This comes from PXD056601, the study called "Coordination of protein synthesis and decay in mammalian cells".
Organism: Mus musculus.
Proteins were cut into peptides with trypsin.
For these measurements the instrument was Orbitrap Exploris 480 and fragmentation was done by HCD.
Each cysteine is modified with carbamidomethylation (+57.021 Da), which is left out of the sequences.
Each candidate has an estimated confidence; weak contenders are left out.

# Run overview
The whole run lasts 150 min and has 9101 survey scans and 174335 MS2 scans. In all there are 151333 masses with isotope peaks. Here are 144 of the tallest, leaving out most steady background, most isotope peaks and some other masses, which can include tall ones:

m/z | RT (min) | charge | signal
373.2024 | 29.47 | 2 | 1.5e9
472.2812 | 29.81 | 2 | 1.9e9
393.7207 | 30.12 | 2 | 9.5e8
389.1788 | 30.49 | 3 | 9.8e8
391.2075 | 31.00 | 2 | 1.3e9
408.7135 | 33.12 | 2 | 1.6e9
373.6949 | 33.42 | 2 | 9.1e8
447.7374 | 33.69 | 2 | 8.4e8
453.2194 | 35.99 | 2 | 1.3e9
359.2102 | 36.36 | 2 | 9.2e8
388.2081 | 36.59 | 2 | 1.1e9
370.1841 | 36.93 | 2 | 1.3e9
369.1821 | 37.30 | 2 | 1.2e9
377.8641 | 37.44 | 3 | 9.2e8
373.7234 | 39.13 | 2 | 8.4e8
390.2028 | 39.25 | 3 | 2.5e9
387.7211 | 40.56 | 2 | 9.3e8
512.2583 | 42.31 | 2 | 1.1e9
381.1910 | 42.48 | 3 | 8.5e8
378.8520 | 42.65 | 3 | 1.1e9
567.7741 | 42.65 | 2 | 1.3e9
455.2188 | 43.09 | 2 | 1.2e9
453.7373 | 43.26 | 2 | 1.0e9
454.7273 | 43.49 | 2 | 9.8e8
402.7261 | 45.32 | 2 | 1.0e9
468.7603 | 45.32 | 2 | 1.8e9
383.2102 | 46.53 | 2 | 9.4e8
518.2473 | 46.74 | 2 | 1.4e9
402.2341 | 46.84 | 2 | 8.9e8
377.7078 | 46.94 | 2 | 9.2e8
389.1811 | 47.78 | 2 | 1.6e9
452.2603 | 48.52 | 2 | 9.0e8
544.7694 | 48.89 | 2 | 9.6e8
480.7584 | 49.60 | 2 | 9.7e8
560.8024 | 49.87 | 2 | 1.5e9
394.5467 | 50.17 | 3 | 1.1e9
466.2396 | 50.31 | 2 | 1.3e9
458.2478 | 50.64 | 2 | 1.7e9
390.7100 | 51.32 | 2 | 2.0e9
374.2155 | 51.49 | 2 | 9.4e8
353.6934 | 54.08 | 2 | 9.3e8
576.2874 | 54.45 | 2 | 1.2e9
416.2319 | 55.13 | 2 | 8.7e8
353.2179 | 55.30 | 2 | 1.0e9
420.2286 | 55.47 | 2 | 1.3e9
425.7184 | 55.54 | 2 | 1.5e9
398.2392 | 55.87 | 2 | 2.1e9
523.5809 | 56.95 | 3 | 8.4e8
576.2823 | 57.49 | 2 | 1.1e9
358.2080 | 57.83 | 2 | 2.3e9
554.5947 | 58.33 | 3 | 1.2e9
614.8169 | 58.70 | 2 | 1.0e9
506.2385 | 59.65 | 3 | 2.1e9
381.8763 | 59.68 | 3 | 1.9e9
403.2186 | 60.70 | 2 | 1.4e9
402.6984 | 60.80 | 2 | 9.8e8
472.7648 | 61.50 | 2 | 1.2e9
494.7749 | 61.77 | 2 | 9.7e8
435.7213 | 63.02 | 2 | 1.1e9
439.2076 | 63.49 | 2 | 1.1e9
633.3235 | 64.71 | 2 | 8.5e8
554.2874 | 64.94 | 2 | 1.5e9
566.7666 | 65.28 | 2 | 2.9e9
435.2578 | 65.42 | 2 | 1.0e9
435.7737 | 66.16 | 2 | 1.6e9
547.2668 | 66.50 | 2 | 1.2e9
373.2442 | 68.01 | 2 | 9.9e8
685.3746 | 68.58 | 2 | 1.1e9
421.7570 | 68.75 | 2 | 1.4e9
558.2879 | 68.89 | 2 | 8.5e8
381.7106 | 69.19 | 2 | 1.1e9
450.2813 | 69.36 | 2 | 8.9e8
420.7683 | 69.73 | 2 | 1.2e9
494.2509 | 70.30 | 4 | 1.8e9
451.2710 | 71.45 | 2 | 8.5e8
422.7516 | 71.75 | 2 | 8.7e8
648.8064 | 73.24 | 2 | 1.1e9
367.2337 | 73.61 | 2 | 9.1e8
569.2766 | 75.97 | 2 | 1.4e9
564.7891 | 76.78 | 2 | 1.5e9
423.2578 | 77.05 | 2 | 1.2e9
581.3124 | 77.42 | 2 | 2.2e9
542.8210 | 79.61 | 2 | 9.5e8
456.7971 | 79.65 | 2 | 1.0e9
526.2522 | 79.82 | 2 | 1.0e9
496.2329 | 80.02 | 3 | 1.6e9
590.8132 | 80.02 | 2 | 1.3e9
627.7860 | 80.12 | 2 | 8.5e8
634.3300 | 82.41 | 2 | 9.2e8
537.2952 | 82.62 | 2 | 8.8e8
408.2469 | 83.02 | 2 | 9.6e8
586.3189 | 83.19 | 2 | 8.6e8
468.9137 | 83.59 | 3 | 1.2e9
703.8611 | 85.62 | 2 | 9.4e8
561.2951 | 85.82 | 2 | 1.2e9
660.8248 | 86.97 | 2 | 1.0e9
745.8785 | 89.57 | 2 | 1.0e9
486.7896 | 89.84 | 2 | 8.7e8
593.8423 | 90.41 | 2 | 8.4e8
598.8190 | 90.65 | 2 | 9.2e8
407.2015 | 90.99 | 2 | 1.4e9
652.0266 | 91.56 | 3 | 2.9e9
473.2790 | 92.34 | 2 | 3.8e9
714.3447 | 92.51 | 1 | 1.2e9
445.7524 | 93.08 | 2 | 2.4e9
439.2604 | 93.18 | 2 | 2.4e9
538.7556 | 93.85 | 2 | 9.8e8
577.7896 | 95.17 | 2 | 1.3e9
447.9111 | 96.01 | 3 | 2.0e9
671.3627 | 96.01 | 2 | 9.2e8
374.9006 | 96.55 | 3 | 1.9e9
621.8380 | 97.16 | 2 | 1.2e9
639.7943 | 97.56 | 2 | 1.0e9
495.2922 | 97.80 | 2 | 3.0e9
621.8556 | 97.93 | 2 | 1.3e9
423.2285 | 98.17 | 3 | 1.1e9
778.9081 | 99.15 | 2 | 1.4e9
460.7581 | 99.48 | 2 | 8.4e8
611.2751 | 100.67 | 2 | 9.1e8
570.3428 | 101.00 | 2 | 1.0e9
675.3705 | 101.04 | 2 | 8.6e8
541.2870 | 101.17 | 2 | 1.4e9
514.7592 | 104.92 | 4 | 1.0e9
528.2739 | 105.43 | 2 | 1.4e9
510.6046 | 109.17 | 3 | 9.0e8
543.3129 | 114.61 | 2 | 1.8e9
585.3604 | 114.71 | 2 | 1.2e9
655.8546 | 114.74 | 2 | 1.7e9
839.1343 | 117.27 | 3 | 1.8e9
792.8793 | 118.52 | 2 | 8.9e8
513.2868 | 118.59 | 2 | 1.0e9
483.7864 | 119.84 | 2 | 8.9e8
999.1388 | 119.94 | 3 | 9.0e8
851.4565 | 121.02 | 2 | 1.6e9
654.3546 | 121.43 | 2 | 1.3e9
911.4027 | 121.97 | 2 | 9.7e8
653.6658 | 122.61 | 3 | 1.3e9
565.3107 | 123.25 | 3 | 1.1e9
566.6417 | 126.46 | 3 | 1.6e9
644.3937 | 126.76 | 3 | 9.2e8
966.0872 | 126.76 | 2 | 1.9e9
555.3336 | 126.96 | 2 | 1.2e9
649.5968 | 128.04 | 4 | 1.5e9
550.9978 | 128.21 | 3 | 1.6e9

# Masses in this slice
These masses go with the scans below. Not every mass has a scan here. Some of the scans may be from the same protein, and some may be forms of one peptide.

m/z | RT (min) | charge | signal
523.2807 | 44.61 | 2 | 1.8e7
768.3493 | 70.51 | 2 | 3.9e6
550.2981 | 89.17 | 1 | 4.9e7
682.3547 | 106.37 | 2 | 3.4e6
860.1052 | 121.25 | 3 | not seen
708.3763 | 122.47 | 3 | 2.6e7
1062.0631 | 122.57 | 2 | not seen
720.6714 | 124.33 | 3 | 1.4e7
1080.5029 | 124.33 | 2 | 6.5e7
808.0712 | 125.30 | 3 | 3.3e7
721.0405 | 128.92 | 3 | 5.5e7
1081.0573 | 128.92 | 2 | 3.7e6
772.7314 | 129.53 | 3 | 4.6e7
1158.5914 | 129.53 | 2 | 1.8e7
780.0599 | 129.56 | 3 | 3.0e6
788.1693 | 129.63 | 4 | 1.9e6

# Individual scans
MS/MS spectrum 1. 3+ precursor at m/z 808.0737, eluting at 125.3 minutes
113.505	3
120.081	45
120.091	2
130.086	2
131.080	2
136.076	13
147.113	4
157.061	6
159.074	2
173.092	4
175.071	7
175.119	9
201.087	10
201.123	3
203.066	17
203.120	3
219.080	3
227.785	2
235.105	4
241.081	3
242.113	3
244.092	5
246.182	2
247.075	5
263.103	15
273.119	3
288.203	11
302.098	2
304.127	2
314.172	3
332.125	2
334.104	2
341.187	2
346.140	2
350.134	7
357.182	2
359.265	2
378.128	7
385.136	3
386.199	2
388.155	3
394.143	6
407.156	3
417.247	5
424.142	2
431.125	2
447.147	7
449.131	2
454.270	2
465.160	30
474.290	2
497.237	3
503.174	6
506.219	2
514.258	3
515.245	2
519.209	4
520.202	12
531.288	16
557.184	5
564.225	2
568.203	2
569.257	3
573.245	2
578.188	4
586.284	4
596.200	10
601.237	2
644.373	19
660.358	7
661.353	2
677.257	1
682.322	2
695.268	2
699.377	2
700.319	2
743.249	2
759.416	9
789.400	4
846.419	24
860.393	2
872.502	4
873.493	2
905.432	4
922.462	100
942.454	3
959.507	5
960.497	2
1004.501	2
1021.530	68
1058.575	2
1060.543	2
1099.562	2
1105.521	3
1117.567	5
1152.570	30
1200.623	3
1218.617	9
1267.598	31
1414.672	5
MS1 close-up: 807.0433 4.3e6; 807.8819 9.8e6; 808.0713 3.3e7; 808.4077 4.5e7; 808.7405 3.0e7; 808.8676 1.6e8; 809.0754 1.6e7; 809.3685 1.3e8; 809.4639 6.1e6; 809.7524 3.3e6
First choice: AEISNAIDQYVTGTIGEGEDLVK [99%]
Source protein: Bifunctional purine biosynthesis protein ATIC (Atic, Q9CWJ9)
Assigned peaks: 130.086 y1-NH3, 136.076 Y immonium, 147.113 y1, 173.092 a2, 201.087 b2, 246.182 y2, 314.172 b3, 359.265 y3, 386.199 y7-H2O 2+, 474.290 y4, 497.237 b5-H2O, 515.245 b5, 569.257 b6-NH3, 586.284 b6, 660.358 y6, 699.377 b7, 789.400 y7, 846.419 y8, 942.454 b9, 959.507 y9, 1060.543 y10, 1099.562 y11-H2O, 1105.521 b10, 1117.567 y11, 1200.623 y12-H2O, 1218.617 y12
Further peaks fit a co-eluting peptide: SDFDMVDYLNELR (2+, m/z 808.87): 175.119 y1, 203.066 b2, 288.203 y2, 350.134 b3, 417.247 y3, 465.160 b4, 531.288 y4, 596.200 b5, 644.373 y5, 695.268 b6, 922.462 y7, 1021.530 y8, 1152.570 y9, 1267.598 y10, 1414.672 y11

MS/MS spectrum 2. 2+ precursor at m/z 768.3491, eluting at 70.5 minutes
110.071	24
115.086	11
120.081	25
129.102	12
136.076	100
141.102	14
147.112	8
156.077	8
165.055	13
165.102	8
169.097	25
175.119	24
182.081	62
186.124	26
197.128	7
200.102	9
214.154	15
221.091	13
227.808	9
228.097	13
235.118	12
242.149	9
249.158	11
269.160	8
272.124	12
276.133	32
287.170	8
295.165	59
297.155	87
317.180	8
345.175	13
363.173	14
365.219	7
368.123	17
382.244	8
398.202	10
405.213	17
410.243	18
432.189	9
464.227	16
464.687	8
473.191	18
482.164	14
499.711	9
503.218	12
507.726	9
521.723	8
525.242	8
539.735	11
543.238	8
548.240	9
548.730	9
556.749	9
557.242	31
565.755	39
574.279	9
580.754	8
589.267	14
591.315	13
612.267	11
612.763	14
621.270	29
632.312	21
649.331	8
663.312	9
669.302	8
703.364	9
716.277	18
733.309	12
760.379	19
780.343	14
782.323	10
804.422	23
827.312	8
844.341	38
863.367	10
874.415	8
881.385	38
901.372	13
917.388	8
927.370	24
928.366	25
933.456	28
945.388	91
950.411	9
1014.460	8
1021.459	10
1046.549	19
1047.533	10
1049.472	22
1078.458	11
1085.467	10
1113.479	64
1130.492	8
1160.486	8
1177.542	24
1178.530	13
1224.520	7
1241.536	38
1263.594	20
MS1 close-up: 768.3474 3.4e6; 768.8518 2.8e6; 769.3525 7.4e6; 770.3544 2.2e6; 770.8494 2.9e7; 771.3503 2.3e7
First choice: YGM(ox)NPHQTPAQLY [99%]
Source protein: Bifunctional purine biosynthesis protein ATIC (Atic, Q9CWJ9)
Assigned peaks: 110.071 H immonium, 136.076 Y immonium, 141.102 internal PA-CO, 169.097 internal PA, 182.081 y1, 200.102 internal AQ, 214.154 internal QL-CO, 221.091 b2, 235.118 internal PH, 242.149 internal QL, 295.165 y2, 297.155 internal PAQ, 368.123 b3, 398.202 internal QTPA, 405.213 y3-H2O, 464.227 internal PHQT, 464.687 b8-NH3 2+, 473.191 b8 2+, 482.164 b4, 521.723 b9 2+, 548.240 b10-H2O 2+, 548.730 b10-NH3 2+, 557.242 b10 2+, 574.279 y5-NH3, 591.315 y5, 612.267 b11-H2O 2+, 612.763 b11-NH3 2+, 621.270 b11 2+, 632.312 internal PHQTPA, 669.302 b12-NH3 2+, 716.277 b6, 780.343 b7-CH4SO, 827.312 b7-NH3, 844.341 b7, 881.385 b8-CH4SO, 917.388 a8, 927.370 b8-H2O, 928.366 b8-NH3, 945.388 b8, 1049.472 b10-CH4SO, 1113.479 b10, 1177.542 b11-CH4SO, 1224.520 b11-NH3, 1241.536 b11

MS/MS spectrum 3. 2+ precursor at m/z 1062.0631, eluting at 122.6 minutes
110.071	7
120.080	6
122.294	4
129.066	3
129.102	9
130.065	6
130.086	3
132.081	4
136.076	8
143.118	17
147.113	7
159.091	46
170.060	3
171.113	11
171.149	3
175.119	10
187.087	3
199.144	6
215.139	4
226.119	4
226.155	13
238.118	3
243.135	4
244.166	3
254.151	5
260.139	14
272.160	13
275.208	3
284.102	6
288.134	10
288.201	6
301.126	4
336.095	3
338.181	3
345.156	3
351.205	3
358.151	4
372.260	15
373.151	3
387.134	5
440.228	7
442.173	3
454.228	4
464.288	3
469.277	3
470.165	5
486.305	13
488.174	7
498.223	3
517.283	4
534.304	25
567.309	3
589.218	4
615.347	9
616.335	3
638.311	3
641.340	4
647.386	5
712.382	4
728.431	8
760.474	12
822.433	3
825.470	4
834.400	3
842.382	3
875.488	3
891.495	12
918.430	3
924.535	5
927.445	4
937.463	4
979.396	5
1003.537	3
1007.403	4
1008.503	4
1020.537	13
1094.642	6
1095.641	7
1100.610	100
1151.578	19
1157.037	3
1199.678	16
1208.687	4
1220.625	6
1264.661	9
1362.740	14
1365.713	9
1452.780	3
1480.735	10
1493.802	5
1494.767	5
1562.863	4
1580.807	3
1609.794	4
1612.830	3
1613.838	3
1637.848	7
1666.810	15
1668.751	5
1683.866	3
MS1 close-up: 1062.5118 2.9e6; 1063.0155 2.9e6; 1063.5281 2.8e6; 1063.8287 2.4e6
First choice: VVIEACDELGIVLAHTDLR [90%]
Source protein: Bifunctional purine biosynthesis protein ATIC (Atic, Q9CWJ9)
Assigned peaks: 110.071 H immonium, 171.149 a2, 175.119 y1, 199.144 b2, 288.201 y2, 641.340 y5, 712.382 y6, 825.470 y7, 924.535 y8, 1003.537 y18-H2O 2+, 1094.642 y10, 1095.641 y10 isotope

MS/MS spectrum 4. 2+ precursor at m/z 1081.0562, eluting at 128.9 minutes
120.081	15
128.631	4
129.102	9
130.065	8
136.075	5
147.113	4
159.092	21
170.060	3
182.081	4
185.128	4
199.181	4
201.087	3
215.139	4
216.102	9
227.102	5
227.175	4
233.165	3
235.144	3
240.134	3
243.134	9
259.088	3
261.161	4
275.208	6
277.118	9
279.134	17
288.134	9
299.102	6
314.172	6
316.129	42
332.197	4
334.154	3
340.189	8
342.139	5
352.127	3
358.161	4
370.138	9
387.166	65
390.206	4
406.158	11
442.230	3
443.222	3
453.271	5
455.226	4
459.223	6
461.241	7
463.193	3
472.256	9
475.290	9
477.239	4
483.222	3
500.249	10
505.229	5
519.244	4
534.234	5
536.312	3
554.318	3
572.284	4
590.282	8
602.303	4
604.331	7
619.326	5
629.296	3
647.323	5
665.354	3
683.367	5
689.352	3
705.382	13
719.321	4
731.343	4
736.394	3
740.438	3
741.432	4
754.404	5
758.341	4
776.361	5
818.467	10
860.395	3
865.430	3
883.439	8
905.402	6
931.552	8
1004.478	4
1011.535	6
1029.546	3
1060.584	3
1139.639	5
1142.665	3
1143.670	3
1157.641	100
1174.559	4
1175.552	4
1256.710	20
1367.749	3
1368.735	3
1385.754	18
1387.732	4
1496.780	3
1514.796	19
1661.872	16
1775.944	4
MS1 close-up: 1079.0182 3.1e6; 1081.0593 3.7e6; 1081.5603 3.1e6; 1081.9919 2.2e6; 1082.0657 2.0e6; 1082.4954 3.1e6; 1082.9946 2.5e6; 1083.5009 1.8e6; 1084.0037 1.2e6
First choice: WEALFEEVPELLTEAEKK [99%]
Source protein: Bifunctional purine biosynthesis protein ATIC (Atic, Q9CWJ9)
Assigned peaks: 120.081 F immonium, 129.102 y1-H2O, 147.113 y1, 159.092 W immonium, 185.128 internal AL, 199.181 internal LL-CO, 201.087 internal EA, 215.139 internal LT, 227.102 internal PE, 227.175 internal LL, 233.165 internal LF-CO, 243.134 internal EL, 261.161 internal LF, 275.208 y2, 277.118 internal FE, 288.134 a2, 314.172 internal EAL, 316.129 b2, 332.197 internal ALF, 340.189 internal PEL, 358.161 internal EEV, 387.166 b3, 406.158 internal FEE, 453.271 internal PELL, 461.241 internal EALF, 472.256 a4, 475.290 y4, 500.249 b4, 505.229 internal FEEV, 519.244 internal LFEE, 554.318 internal PELLT, 604.331 y5, 619.326 a5, 647.323 b5, 705.382 y6, 758.341 b6-H2O, 776.361 b6, 818.467 y7, 905.402 b7, 931.552 y8, 1004.478 b8, 1060.584 y9, 1139.639 y10-H2O, 1157.641 y10, 1256.710 y11, 1367.749 y12-H2O, 1368.735 y12-NH3, 1385.754 y12, 1496.780 y13-H2O, 1514.796 y13, 1661.872 y14

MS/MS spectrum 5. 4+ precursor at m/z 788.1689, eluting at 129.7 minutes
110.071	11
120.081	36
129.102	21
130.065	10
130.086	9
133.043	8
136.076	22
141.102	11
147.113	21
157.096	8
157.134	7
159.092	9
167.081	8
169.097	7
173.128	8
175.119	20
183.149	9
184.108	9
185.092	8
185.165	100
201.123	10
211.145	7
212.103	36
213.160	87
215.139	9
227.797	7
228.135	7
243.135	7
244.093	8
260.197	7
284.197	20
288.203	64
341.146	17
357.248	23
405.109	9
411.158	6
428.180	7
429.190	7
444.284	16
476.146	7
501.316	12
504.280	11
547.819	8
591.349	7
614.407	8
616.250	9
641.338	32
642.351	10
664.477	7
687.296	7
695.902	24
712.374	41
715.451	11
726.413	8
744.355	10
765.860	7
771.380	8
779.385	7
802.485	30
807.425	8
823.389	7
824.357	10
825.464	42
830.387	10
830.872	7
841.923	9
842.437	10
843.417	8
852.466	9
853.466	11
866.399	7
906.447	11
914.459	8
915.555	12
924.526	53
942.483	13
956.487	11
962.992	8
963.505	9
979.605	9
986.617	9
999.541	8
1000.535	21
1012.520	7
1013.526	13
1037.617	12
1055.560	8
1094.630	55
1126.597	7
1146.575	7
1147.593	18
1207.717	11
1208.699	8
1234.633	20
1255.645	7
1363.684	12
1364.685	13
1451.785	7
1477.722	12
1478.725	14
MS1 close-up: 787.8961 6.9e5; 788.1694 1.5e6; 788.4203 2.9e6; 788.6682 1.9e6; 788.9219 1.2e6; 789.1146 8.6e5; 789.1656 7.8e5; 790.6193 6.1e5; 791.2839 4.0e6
Compared with scan 3, this peptide measures about 1026.53 Da heavier. The peaks in common include that scan's y1, y2, y5, y6, y7, y8 and y10.
First choice: IVAPSGSTADKVVIEACDELGIVLAHTDLR [99%]
Source protein: Bifunctional purine biosynthesis protein ATIC (Atic, Q9CWJ9)
Assigned peaks: 110.071 H immonium, 133.043 C(cam) immonium, 141.102 internal AP-CO, 157.096 internal PS-CO, 167.081 internal PS-H2O, 169.097 internal AP, 175.119 y1, 185.092 internal PS, 185.165 a2, 213.160 b2, 215.139 internal IE-CO, 243.135 internal IE, 284.197 b3, 288.203 y2, 405.109 internal CDE, 476.146 internal EACD, 504.280 y4, 547.819 y10 2+, 641.338 y5, 712.374 y6, 825.464 y7, 841.923 y15 2+, 906.447 y16 2+, 924.526 y8, 962.992 y17 2+, 1012.520 y18 2+, 1037.617 y9, 1094.630 y10, 1207.717 y11, 1451.785 y13

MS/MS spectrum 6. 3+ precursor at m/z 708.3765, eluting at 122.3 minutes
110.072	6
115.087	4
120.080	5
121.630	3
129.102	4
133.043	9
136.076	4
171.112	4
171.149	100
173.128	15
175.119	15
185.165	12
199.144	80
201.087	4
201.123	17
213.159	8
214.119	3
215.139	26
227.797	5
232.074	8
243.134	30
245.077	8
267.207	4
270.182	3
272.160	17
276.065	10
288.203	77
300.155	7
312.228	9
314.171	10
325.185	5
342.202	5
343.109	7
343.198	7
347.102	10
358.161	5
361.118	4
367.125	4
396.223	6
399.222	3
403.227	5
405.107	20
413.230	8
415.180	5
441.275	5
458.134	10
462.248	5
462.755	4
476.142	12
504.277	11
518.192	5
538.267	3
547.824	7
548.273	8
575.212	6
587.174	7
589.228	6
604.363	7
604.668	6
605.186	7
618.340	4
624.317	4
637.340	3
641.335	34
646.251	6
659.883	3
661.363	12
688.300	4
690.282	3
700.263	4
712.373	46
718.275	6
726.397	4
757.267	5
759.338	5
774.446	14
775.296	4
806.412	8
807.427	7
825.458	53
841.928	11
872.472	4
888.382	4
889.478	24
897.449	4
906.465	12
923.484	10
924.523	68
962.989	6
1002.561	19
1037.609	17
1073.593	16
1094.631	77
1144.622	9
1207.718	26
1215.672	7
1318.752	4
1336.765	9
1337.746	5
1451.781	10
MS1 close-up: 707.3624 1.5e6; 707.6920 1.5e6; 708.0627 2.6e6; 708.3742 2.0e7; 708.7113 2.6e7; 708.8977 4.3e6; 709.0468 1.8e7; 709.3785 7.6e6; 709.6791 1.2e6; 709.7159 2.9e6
Same neutral mass as scan 3, in a different charge state and at about the same time. The peaks in common include that scan's b2, y1, y2, y5, y6, y7, y8 and y10.
First choice: VVIEACDELGIVLAHTDLR [99%]
Source protein: Bifunctional purine biosynthesis protein ATIC (Atic, Q9CWJ9)
Assigned peaks: 110.072 H immonium, 133.043 C(cam) immonium, 171.112 internal LG, 171.149 a2, 175.119 y1, 185.165 internal VI-CO, 199.144 b2, 201.087 internal EA, 213.159 internal VI, 215.139 internal IE-CO, 232.074 internal AC, 243.134 internal IE, 245.077 internal DE, 270.182 internal GIV, 276.065 internal CD, 288.203 y2, 300.155 internal ELG, 312.228 b3, 314.171 internal IEA, 342.202 internal VIE, 343.109 internal EAC-H2O, 347.102 internal ACD, 358.161 internal DEL, 361.118 internal EAC, 403.227 y3, 405.107 internal CDE, 413.230 y7 2+, 415.180 internal DELG, 441.275 b4, 476.142 internal EACD, 504.277 y4, 518.192 internal CDEL, 547.824 y10 2+, 604.363 y11 2+, 624.317 y5-NH3, 641.335 y5, 659.883 y12-H2O 2+, 712.373 y6, 726.397 y13 2+, 806.412 y14 2+, 825.458 y7, 841.928 y15 2+, 897.449 y16-H2O 2+, 924.523 y8, 962.989 y17 2+, 1037.609 y9, 1094.631 y10, 1207.718 y11, 1318.752 y12-H2O, 1336.765 y12, 1451.781 y13

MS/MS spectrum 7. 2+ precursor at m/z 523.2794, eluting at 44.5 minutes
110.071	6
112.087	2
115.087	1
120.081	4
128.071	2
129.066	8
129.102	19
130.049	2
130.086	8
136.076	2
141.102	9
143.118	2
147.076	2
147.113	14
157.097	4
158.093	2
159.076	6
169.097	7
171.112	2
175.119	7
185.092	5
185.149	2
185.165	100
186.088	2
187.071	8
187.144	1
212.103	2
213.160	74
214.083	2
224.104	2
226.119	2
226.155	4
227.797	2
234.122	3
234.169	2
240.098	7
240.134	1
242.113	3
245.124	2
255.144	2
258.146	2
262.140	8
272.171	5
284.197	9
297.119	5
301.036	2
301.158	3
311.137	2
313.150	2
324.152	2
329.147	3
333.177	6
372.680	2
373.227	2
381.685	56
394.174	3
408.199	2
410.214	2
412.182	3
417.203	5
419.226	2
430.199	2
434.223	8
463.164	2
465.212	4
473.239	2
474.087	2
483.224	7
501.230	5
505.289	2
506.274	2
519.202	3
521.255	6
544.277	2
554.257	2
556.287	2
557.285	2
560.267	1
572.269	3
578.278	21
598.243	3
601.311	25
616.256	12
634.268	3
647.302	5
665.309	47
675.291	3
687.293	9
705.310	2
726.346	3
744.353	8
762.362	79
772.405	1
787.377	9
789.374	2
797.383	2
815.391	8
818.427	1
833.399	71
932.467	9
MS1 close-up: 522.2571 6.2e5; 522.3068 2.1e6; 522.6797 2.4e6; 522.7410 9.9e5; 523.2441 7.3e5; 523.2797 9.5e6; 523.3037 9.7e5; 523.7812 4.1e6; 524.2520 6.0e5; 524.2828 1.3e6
First choice: IVAPSGSTADK [99%]
Source protein: Bifunctional purine biosynthesis protein ATIC (Atic, Q9CWJ9)
Assigned peaks: 129.102 y1-H2O, 130.086 y1-NH3, 141.102 internal AP-CO, 143.118 internal VA-CO, 147.113 y1, 157.097 internal PS-CO, 159.076 internal AD-CO, 169.097 internal AP, 171.112 internal VA, 185.092 internal PS, 185.165 a2, 187.071 internal AD, 213.160 b2, 224.104 internal PSG-H2O, 242.113 internal PSG, 262.140 y2, 284.197 b3, 313.150 internal APSG, 324.152 y7-H2O 2+, 329.147 internal PSGS, 333.177 y3, 372.680 y8-H2O 2+, 381.685 y8 2+, 408.199 y9-H2O 2+, 417.203 y9 2+, 434.223 y4, 501.230 internal PSGSTA, 521.255 y5, 560.267 y6-H2O, 578.278 y6, 647.302 y7-H2O, 665.309 y7, 744.353 y8-H2O, 762.362 y8, 815.391 y9-H2O, 833.399 y9, 932.467 y10

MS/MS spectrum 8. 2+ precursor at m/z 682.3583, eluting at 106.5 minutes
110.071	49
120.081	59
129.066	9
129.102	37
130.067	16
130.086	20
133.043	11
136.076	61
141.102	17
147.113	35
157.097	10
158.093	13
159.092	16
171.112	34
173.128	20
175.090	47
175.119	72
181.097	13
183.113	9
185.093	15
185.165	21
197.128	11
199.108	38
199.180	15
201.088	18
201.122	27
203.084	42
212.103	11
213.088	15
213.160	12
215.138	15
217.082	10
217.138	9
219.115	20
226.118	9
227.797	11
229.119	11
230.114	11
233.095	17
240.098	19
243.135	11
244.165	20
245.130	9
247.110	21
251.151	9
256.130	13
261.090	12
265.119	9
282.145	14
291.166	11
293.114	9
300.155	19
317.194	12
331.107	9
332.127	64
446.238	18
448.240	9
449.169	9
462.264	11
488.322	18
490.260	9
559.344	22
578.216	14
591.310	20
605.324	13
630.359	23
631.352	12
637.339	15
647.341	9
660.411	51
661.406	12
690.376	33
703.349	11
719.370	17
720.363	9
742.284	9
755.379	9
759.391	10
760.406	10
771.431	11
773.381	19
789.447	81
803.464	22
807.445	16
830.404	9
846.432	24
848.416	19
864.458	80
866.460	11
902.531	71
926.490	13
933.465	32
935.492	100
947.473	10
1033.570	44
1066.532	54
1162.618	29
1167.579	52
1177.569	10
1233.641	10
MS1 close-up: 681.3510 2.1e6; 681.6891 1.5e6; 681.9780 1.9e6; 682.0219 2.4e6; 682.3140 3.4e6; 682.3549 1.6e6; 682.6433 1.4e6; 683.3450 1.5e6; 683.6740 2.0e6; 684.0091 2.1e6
First choice: no reliable match

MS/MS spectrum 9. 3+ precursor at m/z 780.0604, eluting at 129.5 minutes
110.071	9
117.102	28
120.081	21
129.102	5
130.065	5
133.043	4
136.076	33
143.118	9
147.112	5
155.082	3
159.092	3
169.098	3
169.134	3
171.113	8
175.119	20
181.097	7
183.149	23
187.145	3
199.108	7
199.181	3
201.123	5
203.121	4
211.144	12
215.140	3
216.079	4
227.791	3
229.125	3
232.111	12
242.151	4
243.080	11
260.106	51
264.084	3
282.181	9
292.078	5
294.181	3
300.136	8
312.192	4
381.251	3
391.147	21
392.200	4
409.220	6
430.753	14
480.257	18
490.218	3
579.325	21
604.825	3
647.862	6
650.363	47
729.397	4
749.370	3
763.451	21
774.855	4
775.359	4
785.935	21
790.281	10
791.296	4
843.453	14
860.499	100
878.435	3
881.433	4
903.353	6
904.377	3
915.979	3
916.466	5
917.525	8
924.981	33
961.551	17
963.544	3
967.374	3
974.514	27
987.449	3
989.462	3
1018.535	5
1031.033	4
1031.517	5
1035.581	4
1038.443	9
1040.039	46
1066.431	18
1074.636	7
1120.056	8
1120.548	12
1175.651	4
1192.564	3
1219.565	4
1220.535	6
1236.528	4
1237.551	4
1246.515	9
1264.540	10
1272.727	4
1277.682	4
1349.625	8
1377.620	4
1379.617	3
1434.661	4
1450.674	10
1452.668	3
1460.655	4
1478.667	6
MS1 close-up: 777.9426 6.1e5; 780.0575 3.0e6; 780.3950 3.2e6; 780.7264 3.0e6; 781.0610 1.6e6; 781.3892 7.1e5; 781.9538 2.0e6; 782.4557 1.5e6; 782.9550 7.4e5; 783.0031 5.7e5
First choice: VCMVYDLYPTLTPLAVAYAR with a sodium ion in place of a proton (+21.982 Da) (unlocalised) [90%]
Source protein: Bifunctional purine biosynthesis protein ATIC (Atic, Q9CWJ9)
Assigned peaks: 133.043 C(cam) immonium, 136.076 Y immonium, 143.118 internal AV-CO, 171.113 internal AV, 175.119 y1, 181.097 internal PT-H2O, 183.149 internal PL-CO, 187.145 internal TL-CO, 199.108 internal PT, 211.144 internal PL, 215.140 internal TL, 232.111 a2, 242.151 internal AVA, 260.106 b2, 264.084 internal CM-CO, 282.181 internal PLA, 292.078 internal CM, 294.181 internal PTL-H2O, 312.192 internal PTL, 381.251 internal PLAV, 391.147 b3, 409.220 y3, 430.753 y8 2+, 480.257 y4, 490.218 b4, 579.325 y5, 650.363 y6, 763.451 y7, 790.281 b6, 843.453 y15 2+, 860.499 y8, 915.979 y16-H2O 2+, 916.466 y16-NH3 2+, 924.981 y16 2+, 961.551 y9, 974.514 y17 2+, 1031.033 y18-H2O 2+, 1031.517 y18-NH3 2+, 1038.443 a8, 1040.039 y18 2+, 1066.431 b8, 1074.636 y10, 1120.056 y19 2+, 1246.515 b10-H2O, 1264.540 b10, 1272.727 y12, 1349.625 a11, 1377.620 b11, 1450.674 a12, 1460.655 b12-H2O, 1478.667 b12

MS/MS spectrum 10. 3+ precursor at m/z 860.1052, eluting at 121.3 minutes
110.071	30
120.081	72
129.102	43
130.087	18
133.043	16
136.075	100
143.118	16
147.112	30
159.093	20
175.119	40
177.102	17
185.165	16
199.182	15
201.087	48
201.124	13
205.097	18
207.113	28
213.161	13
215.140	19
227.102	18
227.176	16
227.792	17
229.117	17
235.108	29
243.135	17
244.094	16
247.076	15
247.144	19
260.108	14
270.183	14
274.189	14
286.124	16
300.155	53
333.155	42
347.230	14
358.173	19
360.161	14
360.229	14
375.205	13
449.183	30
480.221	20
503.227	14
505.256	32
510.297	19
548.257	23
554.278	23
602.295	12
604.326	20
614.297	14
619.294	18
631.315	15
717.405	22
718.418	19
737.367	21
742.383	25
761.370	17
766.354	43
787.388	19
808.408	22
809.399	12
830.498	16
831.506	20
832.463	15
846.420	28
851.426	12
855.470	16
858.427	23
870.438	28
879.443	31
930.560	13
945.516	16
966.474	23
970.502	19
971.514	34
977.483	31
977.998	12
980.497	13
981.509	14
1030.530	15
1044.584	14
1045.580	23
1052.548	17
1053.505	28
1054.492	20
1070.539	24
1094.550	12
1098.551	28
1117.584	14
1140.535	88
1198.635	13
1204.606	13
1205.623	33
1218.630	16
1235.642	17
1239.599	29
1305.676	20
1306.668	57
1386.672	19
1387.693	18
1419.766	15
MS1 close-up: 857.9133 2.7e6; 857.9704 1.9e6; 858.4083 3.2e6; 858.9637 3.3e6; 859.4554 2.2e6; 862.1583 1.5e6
Against scan 1, the neutral mass is about 156.09 Da heavier. Shared peaks include scan 1's y1, y8, y11 and y12. Moved by the same mass: scan 1's b6 to 742.383 (b7 here), b7 to 855.470 (b8 here), b9 to 1098.551 (b10 here).
First choice: RAEISNAIDQYVTGTIGEGEDLVK [90%]
Source protein: Bifunctional purine biosynthesis protein ATIC (Atic, Q9CWJ9)
Assigned peaks: 129.102 y1-H2O, 130.087 y1-NH3, 136.075 Y immonium, 147.112 y1, 631.315 b11 2+, 742.383 b7, 846.420 y8, 855.470 b8, 858.427 b16-NH3 2+, 970.502 b9, 1098.551 b10, 1117.584 y11, 1218.630 y12

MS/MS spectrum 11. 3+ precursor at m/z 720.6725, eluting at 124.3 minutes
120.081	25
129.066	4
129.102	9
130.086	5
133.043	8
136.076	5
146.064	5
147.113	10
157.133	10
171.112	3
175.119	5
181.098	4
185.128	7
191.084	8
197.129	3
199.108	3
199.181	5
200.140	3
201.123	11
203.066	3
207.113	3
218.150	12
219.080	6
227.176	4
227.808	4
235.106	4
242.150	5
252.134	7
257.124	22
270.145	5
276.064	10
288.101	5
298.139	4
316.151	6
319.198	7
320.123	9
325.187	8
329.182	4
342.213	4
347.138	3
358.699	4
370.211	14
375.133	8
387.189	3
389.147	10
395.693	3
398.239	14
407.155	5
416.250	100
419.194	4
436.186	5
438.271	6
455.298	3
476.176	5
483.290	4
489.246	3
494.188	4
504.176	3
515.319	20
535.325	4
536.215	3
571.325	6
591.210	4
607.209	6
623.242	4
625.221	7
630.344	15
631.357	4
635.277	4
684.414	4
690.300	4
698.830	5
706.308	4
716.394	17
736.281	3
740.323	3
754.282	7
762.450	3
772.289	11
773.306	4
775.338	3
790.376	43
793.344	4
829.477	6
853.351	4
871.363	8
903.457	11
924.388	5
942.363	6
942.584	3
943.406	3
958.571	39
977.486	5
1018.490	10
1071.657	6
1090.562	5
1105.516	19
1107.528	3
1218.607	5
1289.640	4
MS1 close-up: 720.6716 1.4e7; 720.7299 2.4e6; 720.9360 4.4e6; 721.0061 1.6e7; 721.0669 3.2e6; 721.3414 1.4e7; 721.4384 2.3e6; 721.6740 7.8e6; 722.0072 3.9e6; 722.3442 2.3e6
First choice: MSSFGDFVALSDICDVPTAK [99%]
Source protein: Bifunctional purine biosynthesis protein ATIC (Atic, Q9CWJ9)
Assigned peaks: 120.081 F immonium, 129.102 y1-H2O, 130.086 y1-NH3, 133.043 C(cam) immonium, 147.113 y1, 157.133 internal AL-CO, 171.112 internal VA, 181.098 internal PT-H2O, 185.128 internal AL, 191.084 a2, 197.129 internal VP, 199.108 internal PT, 200.140 y2-H2O, 201.123 y2-NH3, 203.066 internal SD, 207.113 internal SF-CO, 218.150 y2, 219.080 b2, 235.106 internal SF, 252.134 internal PTA-H2O, 270.145 internal PTA, 276.064 internal CD, 288.101 b3-H2O, 298.139 internal LSD-H2O, 316.151 internal LSD, 319.198 y3, 320.123 internal FGD, 375.133 internal CDV, 387.189 internal ALSD, 389.147 internal DIC, 395.693 y7 2+, 398.239 y4-H2O, 407.155 internal SFGD, 416.250 y4, 419.194 internal GDFV, 504.176 internal DICD, 515.319 y5, 625.221 b6, 630.344 y6, 754.282 b7-H2O, 772.289 b7, 790.376 y7, 853.351 b8-H2O, 871.363 b8, 903.457 y8, 924.388 b9-H2O, 1018.490 y9, 1105.516 y10, 1218.607 y11, 1289.640 y12
Further peaks fit a co-eluting peptide: AGQLLPVVQFLQK (2+, m/z 720.94): 129.066 b2, 257.124 b3, 370.211 b4, 483.290 b5, 535.325 y4, 762.450 y6, 958.571 y8, 1071.657 y9

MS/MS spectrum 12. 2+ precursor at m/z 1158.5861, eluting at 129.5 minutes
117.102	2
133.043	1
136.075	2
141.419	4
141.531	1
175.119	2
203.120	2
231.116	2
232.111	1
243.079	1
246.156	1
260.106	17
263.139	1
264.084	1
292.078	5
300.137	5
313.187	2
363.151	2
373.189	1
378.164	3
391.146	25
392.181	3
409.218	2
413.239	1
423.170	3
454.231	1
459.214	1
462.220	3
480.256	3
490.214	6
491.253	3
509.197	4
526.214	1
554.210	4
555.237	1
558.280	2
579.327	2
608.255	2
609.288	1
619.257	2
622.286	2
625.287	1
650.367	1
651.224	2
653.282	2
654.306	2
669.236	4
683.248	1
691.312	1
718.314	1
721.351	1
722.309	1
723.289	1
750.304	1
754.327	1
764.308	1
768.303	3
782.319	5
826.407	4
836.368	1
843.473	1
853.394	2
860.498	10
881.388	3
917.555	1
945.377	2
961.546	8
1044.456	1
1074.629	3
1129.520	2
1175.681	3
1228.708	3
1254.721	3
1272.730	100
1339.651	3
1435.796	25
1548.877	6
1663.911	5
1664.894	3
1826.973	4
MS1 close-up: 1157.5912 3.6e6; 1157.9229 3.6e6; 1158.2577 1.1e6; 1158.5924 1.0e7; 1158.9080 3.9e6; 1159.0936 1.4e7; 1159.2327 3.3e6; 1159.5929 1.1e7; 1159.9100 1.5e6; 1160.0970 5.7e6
Relative to scan 9, the neutral mass is about 22.00 Da lighter. Shared peaks include scan 9's y3, y4, y5, y6, y8, y9, y10 and y12.
First choice: VCMVYDLYPTLTPLAVAYAR [99%]
Source protein: Bifunctional purine biosynthesis protein ATIC (Atic, Q9CWJ9)
Assigned peaks: 133.043 C(cam) immonium, 136.075 Y immonium, 175.119 y1, 203.120 internal MV-CO, 231.116 internal MV, 232.111 a2, 246.156 y2, 260.106 b2, 263.139 internal VY, 264.084 internal CM-CO, 292.078 internal CM, 363.151 a3, 378.164 internal VYD, 391.146 b3, 392.181 internal YDL, 409.218 y3, 413.239 internal PTLT, 462.220 a4, 480.256 y4, 490.214 b4, 491.253 internal VYDL, 554.210 internal CMVY, 579.327 y5, 625.287 a5, 650.367 y6, 653.282 b5, 768.303 b6, 843.473 y8-NH3, 853.394 a7, 860.498 y8, 881.388 b7, 961.546 y9, 1044.456 b8, 1074.629 y10, 1175.681 y11, 1254.721 y12-H2O, 1272.730 y12, 1435.796 y13, 1548.877 y14, 1663.911 y15, 1826.973 y16

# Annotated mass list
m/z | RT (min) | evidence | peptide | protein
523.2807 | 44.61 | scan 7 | IVAPSGSTADK | Atic
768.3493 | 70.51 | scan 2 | YGM(ox)NPHQTPAQLY | Atic
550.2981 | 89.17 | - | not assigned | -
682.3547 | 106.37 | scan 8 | not assigned | -
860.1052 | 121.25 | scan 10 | RAEISNAIDQYVTGTIGEGEDLVK | Atic
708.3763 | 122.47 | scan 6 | VVIEACDELGIVLAHTDLR | Atic
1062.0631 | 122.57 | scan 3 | VVIEACDELGIVLAHTDLR | Atic
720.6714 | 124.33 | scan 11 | MSSFGDFVALSDICDVPTAK | Atic
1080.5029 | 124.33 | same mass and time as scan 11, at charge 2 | MSSFGDFVALSDICDVPTAK | Atic
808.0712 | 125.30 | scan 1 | AEISNAIDQYVTGTIGEGEDLVK | Atic
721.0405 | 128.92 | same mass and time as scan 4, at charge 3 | WEALFEEVPELLTEAEKK | Atic
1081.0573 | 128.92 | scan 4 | WEALFEEVPELLTEAEKK | Atic
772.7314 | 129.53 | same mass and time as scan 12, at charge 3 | VCMVYDLYPTLTPLAVAYAR | Atic
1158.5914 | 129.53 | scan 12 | VCMVYDLYPTLTPLAVAYAR | Atic
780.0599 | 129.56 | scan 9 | VCMVYDLYPTLTPLAVAYAR and a sodium ion in place of a proton (+21.982 Da), position not fixed by the fragments | Atic
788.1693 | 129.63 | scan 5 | IVAPSGSTADKVVIEACDELGIVLAHTDLR | Atic

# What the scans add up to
- Scans 1, 2, 3, 4, 5, 6, 7, 9, 10, 11 and 12: 9 peptides of Bifunctional purine biosynthesis protein ATIC (Atic, Q9CWJ9). These scans cover residues 208-220, 286-305, 312-331, 484-525 and 559-588 of its 592 residues.